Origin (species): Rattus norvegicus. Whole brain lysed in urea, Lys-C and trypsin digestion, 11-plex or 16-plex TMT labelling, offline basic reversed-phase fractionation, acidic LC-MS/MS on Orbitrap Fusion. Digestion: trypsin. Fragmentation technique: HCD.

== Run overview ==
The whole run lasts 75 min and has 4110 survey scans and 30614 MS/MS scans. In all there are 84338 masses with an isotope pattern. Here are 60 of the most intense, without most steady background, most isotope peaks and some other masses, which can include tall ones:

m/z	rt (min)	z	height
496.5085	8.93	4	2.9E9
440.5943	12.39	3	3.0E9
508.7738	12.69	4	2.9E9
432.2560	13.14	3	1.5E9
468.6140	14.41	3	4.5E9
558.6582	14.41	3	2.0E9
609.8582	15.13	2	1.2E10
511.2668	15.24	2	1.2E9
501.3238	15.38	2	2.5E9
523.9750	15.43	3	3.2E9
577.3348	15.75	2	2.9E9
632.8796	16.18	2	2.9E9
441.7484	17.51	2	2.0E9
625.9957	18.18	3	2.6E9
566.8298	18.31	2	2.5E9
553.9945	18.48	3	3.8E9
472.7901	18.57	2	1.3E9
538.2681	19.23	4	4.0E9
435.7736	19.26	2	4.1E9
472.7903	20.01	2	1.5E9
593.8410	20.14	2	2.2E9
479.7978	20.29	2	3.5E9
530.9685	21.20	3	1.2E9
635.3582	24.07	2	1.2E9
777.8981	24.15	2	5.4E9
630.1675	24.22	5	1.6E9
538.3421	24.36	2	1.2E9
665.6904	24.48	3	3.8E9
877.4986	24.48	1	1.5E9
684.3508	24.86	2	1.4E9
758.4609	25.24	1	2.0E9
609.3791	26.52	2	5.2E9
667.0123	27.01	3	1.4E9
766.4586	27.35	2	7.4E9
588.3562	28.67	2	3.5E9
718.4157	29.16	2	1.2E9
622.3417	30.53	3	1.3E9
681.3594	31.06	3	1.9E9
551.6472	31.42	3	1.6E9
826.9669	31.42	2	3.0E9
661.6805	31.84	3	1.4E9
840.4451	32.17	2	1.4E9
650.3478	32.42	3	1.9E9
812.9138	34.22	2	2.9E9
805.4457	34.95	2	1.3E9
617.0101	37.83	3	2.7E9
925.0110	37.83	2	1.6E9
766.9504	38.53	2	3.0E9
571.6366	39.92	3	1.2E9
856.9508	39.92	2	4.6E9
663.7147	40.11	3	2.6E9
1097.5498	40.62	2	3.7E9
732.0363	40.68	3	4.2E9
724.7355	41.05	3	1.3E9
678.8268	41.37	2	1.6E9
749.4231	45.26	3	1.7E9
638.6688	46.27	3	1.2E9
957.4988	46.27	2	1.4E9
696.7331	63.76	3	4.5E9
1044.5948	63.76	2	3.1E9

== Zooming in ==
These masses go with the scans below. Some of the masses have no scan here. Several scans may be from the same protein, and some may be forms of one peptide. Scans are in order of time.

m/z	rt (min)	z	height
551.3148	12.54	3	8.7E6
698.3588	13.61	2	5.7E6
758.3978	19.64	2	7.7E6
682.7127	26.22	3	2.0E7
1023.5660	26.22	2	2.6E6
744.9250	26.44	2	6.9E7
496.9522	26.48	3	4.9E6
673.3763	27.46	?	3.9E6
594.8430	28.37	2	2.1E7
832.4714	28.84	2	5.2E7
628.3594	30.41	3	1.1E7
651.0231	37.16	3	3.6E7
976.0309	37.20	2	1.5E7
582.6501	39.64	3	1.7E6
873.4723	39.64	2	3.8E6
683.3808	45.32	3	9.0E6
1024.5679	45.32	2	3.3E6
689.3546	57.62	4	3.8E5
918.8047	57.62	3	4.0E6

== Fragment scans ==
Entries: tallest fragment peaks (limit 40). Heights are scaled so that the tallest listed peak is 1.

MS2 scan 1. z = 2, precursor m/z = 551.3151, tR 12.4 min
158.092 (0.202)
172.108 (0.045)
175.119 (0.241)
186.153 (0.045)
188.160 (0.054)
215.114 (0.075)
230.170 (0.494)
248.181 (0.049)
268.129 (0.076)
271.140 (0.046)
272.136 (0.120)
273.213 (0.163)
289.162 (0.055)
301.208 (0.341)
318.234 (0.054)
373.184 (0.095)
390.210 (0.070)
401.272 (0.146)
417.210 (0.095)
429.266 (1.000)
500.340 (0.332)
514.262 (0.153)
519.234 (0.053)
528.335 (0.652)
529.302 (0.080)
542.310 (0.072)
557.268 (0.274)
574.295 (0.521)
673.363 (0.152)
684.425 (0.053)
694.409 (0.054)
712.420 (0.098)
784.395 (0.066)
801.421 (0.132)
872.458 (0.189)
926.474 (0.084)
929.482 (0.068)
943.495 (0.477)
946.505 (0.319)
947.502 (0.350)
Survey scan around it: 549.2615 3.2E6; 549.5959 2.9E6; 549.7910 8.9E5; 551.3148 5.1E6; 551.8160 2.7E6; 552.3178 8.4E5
Peptide: (tmt)-AQVPSTGGR
Chance of being right: 0.99
Other possibilities: none found
From: Ubiquitin carboxyl-terminal hydrolase (Usp20, A6JU13)
Peak assignments: y1 at 175.119, y3 at 289.162, y4 at 390.210, y6 at 574.295, y7 at 673.363, y8 at 801.421, b1 at 301.208, b2 at 429.266, b3 at 528.335, b5 at 712.420, y1-NH3 at 158.092, y2-NH3 at 215.114, y3-NH3 at 272.136, y4-NH3 at 373.184, y6-NH3 at 557.268, y8-NH3 at 784.395, b5-H2O at 694.409, a1 at 273.213, a2 at 401.272, a3 at 500.340, a5 at 684.425, prec-H2O^2 at 542.310, tag ion at 230.170

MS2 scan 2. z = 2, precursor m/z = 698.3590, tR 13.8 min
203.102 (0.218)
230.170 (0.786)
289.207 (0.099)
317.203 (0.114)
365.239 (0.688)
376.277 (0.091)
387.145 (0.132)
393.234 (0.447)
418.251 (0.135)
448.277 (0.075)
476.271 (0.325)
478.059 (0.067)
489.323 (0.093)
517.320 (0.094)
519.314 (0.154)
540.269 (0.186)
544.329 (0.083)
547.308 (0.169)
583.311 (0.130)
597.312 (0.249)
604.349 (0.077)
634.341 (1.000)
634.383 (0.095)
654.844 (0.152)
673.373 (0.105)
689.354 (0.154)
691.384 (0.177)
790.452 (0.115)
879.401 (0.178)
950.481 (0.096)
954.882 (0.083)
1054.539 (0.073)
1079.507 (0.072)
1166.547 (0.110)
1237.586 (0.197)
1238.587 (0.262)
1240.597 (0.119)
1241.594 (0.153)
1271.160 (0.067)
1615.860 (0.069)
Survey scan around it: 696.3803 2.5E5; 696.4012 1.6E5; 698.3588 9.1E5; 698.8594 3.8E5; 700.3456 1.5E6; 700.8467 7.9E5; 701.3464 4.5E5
Peptide: (tmt)-STVSSVC(cam)SRPS
Chance of being right: 0.99
Other possibilities: none found
From: Alpha/beta-tubulin-N-acetyltransferase 9 (Nat9, F7FH79)
Peak assignments: y2 at 203.102, y8 at 879.401, y10 at 1079.507, y10^2 at 540.269, b1 at 317.203, b2 at 418.251, b3 at 517.320, b4 at 604.349, b5 at 691.384, b6 at 790.452, b7 at 950.481, b9^2 at 597.312, b5-H2O at 673.373, a1 at 289.207, a3 at 489.323, prec-H2O^2 at 689.354, tag ion at 230.170

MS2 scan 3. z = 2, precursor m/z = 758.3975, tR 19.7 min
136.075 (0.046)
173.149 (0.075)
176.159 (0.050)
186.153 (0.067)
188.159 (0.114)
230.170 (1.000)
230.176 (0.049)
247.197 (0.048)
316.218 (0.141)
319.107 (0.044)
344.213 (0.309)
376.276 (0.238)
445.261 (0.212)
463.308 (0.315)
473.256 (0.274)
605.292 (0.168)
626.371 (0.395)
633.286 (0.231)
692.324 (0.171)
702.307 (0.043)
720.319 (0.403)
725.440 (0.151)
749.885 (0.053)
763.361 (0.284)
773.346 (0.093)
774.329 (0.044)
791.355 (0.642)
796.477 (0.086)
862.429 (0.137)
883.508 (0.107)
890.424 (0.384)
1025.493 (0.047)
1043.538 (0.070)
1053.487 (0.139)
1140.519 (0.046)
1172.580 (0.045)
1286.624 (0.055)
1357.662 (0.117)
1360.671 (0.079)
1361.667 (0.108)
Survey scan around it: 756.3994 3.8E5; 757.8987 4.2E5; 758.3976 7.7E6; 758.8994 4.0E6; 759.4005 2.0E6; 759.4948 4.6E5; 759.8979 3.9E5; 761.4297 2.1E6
Peptide: (tmt)-NEC(cam)SAVYSK(tmt)
Chance of being right: 0.99
Other possibilities: none found
From: Dystonin (Dst, A0A8I5ZQD4)
Peak assignments: y1 at 376.276, y2 at 463.308, y3 at 626.371, y4 at 725.440, y5 at 796.477, y6 at 883.508, y7 at 1043.538, y8 at 1172.580, b1 at 344.213, b2 at 473.256, b3 at 633.286, b4 at 720.319, b5 at 791.355, b6 at 890.424, b7 at 1053.487, b8 at 1140.519, b4-H2O at 702.307, b5-H2O at 773.346, b5-NH3 at 774.329, a1 at 316.218, a2 at 445.261, a3 at 605.292, a4 at 692.324, a5 at 763.361, a6 at 862.429, a7 at 1025.493, prec-NH3^2 at 749.885, internal C(cam)SA at 319.107, imm. Y at 136.075, tag ion at 230.170

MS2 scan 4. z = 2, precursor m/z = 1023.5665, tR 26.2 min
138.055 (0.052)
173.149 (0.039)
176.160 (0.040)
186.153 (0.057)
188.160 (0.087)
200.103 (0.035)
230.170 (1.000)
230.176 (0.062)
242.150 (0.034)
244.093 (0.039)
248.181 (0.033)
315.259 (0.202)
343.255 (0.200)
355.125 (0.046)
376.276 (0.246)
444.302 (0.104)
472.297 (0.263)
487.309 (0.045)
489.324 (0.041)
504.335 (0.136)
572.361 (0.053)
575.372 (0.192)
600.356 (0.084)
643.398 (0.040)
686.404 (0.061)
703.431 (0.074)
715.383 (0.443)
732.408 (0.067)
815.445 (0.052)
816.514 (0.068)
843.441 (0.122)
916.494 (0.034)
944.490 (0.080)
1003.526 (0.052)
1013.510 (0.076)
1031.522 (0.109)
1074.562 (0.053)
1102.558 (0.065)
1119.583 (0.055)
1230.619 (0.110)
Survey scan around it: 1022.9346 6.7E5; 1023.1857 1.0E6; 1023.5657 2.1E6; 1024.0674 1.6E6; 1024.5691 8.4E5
Peptide: (tmt)-LEQDQTSAQLQAQK(tmt)
Chance of being right: 0.99
Other possibilities: none found
From: Dystonin (Dst, A0A8I5ZQD4)
Peak assignments: y1 at 376.276, y2 at 504.335, y3 at 575.372, y4 at 703.431, y5 at 816.514, b1 at 343.255, b2 at 472.297, b3 at 600.356, b4 at 715.383, b5 at 843.441, b6 at 944.490, b7 at 1031.522, b8 at 1102.558, b9 at 1230.619, y2-NH3 at 487.309, y4-NH3 at 686.404, b7-H2O at 1013.510, a1 at 315.259, a2 at 444.302, a3 at 572.361, a5 at 815.445, a6 at 916.494, a7 at 1003.526, a8 at 1074.562, internal AQ at 200.103, internal QL at 242.150, internal QD at 244.093, tag ion at 230.170

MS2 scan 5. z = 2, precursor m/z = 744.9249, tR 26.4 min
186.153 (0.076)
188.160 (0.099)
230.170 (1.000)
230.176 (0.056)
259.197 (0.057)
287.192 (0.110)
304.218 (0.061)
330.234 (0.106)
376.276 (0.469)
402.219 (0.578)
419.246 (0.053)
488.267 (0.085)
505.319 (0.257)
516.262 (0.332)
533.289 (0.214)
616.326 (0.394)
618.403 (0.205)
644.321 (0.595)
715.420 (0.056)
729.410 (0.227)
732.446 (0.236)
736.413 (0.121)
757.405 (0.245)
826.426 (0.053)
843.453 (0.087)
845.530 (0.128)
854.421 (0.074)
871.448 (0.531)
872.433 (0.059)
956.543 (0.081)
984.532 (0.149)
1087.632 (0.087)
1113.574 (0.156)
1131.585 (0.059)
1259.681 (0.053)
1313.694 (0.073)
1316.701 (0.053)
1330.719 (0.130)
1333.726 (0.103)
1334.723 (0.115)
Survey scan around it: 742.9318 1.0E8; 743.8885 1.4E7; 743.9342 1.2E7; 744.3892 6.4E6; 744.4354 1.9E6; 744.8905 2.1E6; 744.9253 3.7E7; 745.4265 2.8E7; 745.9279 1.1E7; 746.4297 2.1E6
Peptide: (tmt)-GDNQLNLEK(tmt)
Chance of being right: 0.99
Other possibilities: none found
From: Isoleucine--tRNA ligase, cytoplasmic (Iars1, F1LS86)
Peak assignments: y1 at 376.276, y2 at 505.319, y3 at 618.403, y4 at 732.446, y5 at 845.530, y7 at 1087.632, b1 at 287.192, b2 at 402.219, b3 at 516.262, b4 at 644.321, b5 at 757.405, b6 at 871.448, b7 at 984.532, b8 at 1113.574, y4-NH3 at 715.420, b6-NH3 at 854.421, a1 at 259.197, a3 at 488.267, a4 at 616.326, a5 at 729.410, a6 at 843.453, a7 at 956.543, prec-NH3^2 at 736.413, tag ion at 230.170

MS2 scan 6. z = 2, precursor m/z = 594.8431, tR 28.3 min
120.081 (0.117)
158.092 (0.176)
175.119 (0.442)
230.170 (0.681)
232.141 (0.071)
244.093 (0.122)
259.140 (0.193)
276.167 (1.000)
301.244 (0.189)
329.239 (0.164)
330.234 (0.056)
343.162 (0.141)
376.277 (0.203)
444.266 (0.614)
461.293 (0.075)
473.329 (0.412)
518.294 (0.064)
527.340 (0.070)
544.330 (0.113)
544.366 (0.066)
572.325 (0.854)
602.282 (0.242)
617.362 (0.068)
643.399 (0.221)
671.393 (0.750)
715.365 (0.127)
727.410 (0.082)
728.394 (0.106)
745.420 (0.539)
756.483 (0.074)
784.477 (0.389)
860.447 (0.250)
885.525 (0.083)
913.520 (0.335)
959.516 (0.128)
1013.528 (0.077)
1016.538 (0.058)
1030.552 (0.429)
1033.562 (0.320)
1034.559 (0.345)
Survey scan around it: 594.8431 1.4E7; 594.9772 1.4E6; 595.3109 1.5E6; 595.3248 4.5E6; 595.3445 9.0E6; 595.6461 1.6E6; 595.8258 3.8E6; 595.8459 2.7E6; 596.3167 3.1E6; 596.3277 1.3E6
Peptide: (tmt)-VDQVLETR
Chance of being right: 0.99
Other possibilities: none found
From: Integrin alpha-7 (Itga7, Q63258)
Peak assignments: y1 at 175.119, y2 at 276.167, y4 at 518.294, y5 at 617.362, y6 at 745.420, y7 at 860.447, b1 at 329.239, b2 at 444.266, b3 at 572.325, b4 at 671.393, b5 at 784.477, b6 at 913.520, y1-NH3 at 158.092, y2-NH3 at 259.140, y6-H2O at 727.410, y6-NH3 at 728.394, a1 at 301.244, a3 at 544.330, a4 at 643.399, a5 at 756.483, a6 at 885.525, internal DQ at 244.093, internal DQV at 343.162, tag ion at 230.170

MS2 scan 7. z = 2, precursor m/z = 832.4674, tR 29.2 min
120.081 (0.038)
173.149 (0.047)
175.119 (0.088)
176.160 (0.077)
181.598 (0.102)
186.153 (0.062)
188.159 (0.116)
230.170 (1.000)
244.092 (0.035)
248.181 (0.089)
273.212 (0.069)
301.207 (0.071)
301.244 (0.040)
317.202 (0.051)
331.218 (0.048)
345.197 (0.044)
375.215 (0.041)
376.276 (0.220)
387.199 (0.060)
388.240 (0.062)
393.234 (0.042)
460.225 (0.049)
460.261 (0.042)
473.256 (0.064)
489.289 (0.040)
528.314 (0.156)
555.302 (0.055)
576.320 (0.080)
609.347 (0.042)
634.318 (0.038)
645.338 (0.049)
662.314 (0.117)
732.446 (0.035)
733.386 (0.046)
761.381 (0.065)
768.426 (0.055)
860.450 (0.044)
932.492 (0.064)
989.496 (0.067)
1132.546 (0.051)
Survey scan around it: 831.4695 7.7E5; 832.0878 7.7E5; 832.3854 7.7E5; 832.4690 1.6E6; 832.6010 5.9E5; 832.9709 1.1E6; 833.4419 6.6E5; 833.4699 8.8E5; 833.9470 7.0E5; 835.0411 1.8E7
Peptide: (tmt)-ASTSLQDQLDK(tmt)
Chance of being right: 0.99
Other possibilities: none found
From: Double-stranded RNA-binding protein Staufen homolog 2 (Stau2, Q68SB1)
Peak assignments: y1 at 376.276, y4 at 732.446, b1 at 301.207, b2 at 388.240, b3 at 489.289, b4 at 576.320, b7 at 932.492, a1 at 273.212, tag ion at 230.170

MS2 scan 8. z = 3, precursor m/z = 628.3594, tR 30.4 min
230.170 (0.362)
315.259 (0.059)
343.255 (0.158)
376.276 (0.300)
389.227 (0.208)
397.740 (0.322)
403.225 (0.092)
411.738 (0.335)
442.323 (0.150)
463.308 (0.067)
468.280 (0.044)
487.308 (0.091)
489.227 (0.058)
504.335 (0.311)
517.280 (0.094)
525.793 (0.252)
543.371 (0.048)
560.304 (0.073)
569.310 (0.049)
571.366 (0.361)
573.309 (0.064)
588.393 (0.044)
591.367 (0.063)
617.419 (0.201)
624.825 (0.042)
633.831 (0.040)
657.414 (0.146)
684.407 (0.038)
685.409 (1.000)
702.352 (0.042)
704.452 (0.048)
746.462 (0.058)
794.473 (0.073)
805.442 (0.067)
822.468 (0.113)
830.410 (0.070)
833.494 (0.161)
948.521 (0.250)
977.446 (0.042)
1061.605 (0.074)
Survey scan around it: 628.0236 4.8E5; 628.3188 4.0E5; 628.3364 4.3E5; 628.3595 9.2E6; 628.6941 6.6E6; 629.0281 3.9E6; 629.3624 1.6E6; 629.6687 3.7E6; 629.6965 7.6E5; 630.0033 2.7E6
Peptide: (tmt)-LVENHLDSEIQK(tmt)
Chance of being right: 0.99
Other possibilities: none found
From: Thioredoxin domain-containing protein 9 (Txndc9, Q8K581)
Peak assignments: y1 at 376.276, y2 at 504.335, y3 at 617.419, y4 at 746.462, y5 at 833.494, y6 at 948.521, y7 at 1061.605, b1 at 343.255, b2 at 442.323, b3 at 571.366, b4 at 685.409, b5 at 822.468, b5^2 at 411.738, b6^2 at 468.280, b7^2 at 525.793, b8^2 at 569.310, b9^2 at 633.831, y2-NH3 at 487.308, b5-NH3 at 805.442, b5-NH3^2 at 403.225, b7-NH3^2 at 517.280, b8-H2O^2 at 560.304, b9-H2O^2 at 624.825, a1 at 315.259, a3 at 543.371, a4 at 657.414, a5 at 794.473, tag ion at 230.170

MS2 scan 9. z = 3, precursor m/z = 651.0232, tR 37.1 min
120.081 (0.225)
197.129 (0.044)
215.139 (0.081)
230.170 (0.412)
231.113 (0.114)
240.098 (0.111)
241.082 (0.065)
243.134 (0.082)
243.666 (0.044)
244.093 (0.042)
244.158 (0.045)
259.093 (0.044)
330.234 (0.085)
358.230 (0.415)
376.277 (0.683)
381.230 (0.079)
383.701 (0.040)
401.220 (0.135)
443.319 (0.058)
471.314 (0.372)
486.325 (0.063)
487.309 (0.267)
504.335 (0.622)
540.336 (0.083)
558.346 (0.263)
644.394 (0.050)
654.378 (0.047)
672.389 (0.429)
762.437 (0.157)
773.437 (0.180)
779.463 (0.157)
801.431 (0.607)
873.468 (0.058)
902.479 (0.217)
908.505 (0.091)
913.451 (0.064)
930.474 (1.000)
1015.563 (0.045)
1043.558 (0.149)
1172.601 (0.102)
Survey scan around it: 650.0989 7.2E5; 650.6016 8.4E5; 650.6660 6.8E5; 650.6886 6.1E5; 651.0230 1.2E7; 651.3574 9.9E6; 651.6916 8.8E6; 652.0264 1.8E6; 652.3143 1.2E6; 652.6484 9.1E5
Peptide: (tmt)-QLSNEELEQFQK(tmt)
Chance of being right: 0.99
Other possibilities: none found
From: Isoleucine--tRNA ligase, cytoplasmic (Iars1, F1LS86)
Peak assignments: y1 at 376.277, y2 at 504.335, y4 at 779.463, y5 at 908.505, b1 at 358.230, b2 at 471.314, b3 at 558.346, b4 at 672.389, b5 at 801.431, b6 at 930.474, b7 at 1043.558, b8 at 1172.601, y2-H2O at 486.325, y2-NH3 at 487.309, y2-NH3^2 at 244.158, y4-NH3 at 762.437, b3-H2O at 540.336, b4-H2O at 654.378, b6-NH3 at 913.451, a1 at 330.234, a2 at 443.319, a4 at 644.394, a5 at 773.437, a6 at 902.479, a7 at 1015.563, internal EL-CO at 215.139, internal EE-H2O at 241.082, internal EL at 243.134, internal NE at 244.093, internal EE at 259.093, imm. F at 120.081, tag ion at 230.170

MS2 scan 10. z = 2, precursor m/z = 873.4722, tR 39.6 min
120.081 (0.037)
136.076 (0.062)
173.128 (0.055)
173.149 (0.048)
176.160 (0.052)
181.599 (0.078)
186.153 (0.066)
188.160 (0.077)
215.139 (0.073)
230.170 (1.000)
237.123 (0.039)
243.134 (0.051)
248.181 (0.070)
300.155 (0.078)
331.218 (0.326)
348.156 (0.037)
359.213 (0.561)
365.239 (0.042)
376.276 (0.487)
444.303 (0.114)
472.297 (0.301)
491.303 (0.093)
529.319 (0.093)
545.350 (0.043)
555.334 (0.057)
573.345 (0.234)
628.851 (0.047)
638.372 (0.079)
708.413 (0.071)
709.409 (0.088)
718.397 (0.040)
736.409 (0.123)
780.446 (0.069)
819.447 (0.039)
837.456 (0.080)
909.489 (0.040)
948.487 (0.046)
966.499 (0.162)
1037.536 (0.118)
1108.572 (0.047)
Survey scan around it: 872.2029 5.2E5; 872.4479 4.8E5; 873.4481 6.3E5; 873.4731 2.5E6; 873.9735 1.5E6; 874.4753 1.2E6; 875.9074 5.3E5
Peptide: (tmt)-ELTYTEAAFDK(tmt)
Chance of being right: 0.99
Other possibilities: none found
From: Phospholipase A2 (Pla2g4e, A0A8I6AKA4)
Peak assignments: y1 at 376.276, y2 at 491.303, y3 at 638.372, y4 at 709.409, y5 at 780.446, y6 at 909.489, b1 at 359.213, b2 at 472.297, b3 at 573.345, b4 at 736.409, b5 at 837.456, b6 at 966.499, b7 at 1037.536, b8 at 1108.572, b3-H2O at 555.334, b4-H2O at 718.397, b5-H2O at 819.447, b6-H2O at 948.487, a1 at 331.218, a2 at 444.303, a3 at 545.350, a4 at 708.413, internal LT at 215.139, imm. F at 120.081, imm. Y at 136.076, tag ion at 230.170

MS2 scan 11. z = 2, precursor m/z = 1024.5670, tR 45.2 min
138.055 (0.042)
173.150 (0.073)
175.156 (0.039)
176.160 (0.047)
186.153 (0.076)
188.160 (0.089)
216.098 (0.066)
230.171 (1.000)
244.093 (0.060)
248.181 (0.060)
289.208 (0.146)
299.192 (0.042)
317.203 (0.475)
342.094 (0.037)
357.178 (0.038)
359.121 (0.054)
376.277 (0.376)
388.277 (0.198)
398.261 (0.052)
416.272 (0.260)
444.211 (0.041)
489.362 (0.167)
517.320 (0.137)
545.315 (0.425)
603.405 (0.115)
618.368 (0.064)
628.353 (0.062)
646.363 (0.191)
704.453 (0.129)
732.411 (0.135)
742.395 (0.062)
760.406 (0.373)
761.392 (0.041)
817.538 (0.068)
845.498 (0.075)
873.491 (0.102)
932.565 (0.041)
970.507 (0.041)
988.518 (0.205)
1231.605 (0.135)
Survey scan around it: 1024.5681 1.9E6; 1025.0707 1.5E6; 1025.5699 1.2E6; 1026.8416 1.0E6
Peptide: (tmt)-SVETNIDQDITNLK(tmt)
Chance of being right: 0.99
Other possibilities: none found
From: Dystonin (Dst, A0A8I5ZQD4)
Peak assignments: y1 at 376.277, y2 at 489.362, y3 at 603.405, y4 at 704.453, y5 at 817.538, y6 at 932.565, b1 at 317.203, b2 at 416.272, b3 at 545.315, b4 at 646.363, b5 at 760.406, b6 at 873.491, b7 at 988.518, b9 at 1231.605, b2-H2O at 398.261, b4-H2O at 628.353, b5-H2O at 742.395, b7-H2O at 970.507, a1 at 289.208, a2 at 388.277, a3 at 517.320, a4 at 618.368, a5 at 732.411, a6 at 845.498, internal TN at 216.098, internal DQ at 244.093, internal IDQ at 357.178, internal DQD at 359.121, internal VETN at 444.211, tag ion at 230.171

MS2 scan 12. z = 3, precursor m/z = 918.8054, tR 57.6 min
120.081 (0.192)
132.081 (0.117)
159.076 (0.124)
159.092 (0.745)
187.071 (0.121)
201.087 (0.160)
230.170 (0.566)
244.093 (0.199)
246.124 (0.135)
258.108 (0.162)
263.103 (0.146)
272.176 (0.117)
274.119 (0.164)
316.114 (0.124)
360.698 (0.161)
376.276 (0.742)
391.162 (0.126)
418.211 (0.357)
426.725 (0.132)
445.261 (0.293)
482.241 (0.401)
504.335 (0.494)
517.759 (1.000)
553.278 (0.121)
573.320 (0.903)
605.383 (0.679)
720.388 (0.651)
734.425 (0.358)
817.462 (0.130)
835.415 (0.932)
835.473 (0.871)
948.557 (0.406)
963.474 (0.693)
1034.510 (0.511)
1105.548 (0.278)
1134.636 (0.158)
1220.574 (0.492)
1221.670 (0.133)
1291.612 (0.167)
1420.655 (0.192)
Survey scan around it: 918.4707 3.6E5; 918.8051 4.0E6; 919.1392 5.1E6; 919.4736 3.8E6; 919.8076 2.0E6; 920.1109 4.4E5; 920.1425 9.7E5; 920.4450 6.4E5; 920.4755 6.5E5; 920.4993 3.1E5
Peptide: (tmt)-SQQFDQAADAELSWITETQK(tmt)
Chance of being right: 0.99
Other possibilities: none found
From: Dystonin (Dst, A0A8I5ZQD4)
Peak assignments: y1 at 376.276, y2 at 504.335, y3 at 605.383, y4 at 734.425, y5 at 835.473, y6 at 948.557, y7 at 1134.636, y8 at 1221.670, b2 at 445.261, b3 at 573.320, b4 at 720.388, b5 at 835.415, b6 at 963.474, b7 at 1034.510, b8 at 1105.548, b9 at 1220.574, b10 at 1291.612, b11 at 1420.655, y5-H2O at 817.462, internal AD-CO at 159.076, internal AD at 187.071, internal AE at 201.087, internal DQ at 244.093, internal SW-CO at 246.124, internal AAD at 258.108, internal FD at 263.103, internal SW at 274.119, internal DAE at 316.114, internal QFD at 391.162, imm. F at 120.081, imm. W at 159.092, tag ion at 230.170

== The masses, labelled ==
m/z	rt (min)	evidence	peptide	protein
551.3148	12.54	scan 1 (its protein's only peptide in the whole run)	(tmt)-AQVPSTGGR	Usp20 (rests on one peptide)
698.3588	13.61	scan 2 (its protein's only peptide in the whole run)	(tmt)-STVSSVC(cam)SRPS	Nat9 (rests on one peptide)
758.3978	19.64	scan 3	(tmt)-NEC(cam)SAVYSK(tmt)	Dst
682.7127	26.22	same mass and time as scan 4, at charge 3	(tmt)-LEQDQTSAQLQAQK(tmt)	Dst
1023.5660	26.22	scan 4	(tmt)-LEQDQTSAQLQAQK(tmt)	Dst
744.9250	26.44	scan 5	(tmt)-GDNQLNLEK(tmt)	Iars1
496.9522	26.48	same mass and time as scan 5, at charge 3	(tmt)-GDNQLNLEK(tmt)	Iars1
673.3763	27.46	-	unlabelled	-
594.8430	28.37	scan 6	(tmt)-VDQVLETR	Itga7
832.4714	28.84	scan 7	(tmt)-ASTSLQDQLDK(tmt)	Stau2
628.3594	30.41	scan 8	(tmt)-LVENHLDSEIQK(tmt)	Txndc9
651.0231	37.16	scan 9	(tmt)-QLSNEELEQFQK(tmt)	Iars1
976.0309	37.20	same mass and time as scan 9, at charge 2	(tmt)-QLSNEELEQFQK(tmt)	Iars1
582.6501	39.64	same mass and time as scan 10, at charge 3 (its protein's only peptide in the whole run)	(tmt)-ELTYTEAAFDK(tmt)	Pla2g4e (rests on one peptide)
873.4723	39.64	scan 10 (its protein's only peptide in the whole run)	(tmt)-ELTYTEAAFDK(tmt)	Pla2g4e (rests on one peptide)
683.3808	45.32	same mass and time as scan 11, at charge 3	(tmt)-SVETNIDQDITNLK(tmt)	Dst
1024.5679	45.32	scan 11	(tmt)-SVETNIDQDITNLK(tmt)	Dst
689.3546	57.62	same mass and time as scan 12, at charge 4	(tmt)-SQQFDQAADAELSWITETQK(tmt)	Dst
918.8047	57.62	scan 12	(tmt)-SQQFDQAADAELSWITETQK(tmt)	Dst

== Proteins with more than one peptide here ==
- Scans 3, 4, 11 and 12: 4 peptides of Dystonin (Dst, A0A8I5ZQD4). These scans cover residues 656-664, 5923-5942, 5952-5965 and 6653-6666 of its 7701 residues.
- Scans 5 and 9: 2 peptides of Isoleucine--tRNA ligase, cytoplasmic (Iars1, F1LS86). These scans cover residues 918-929 and 1105-1113 of its 1262 residues.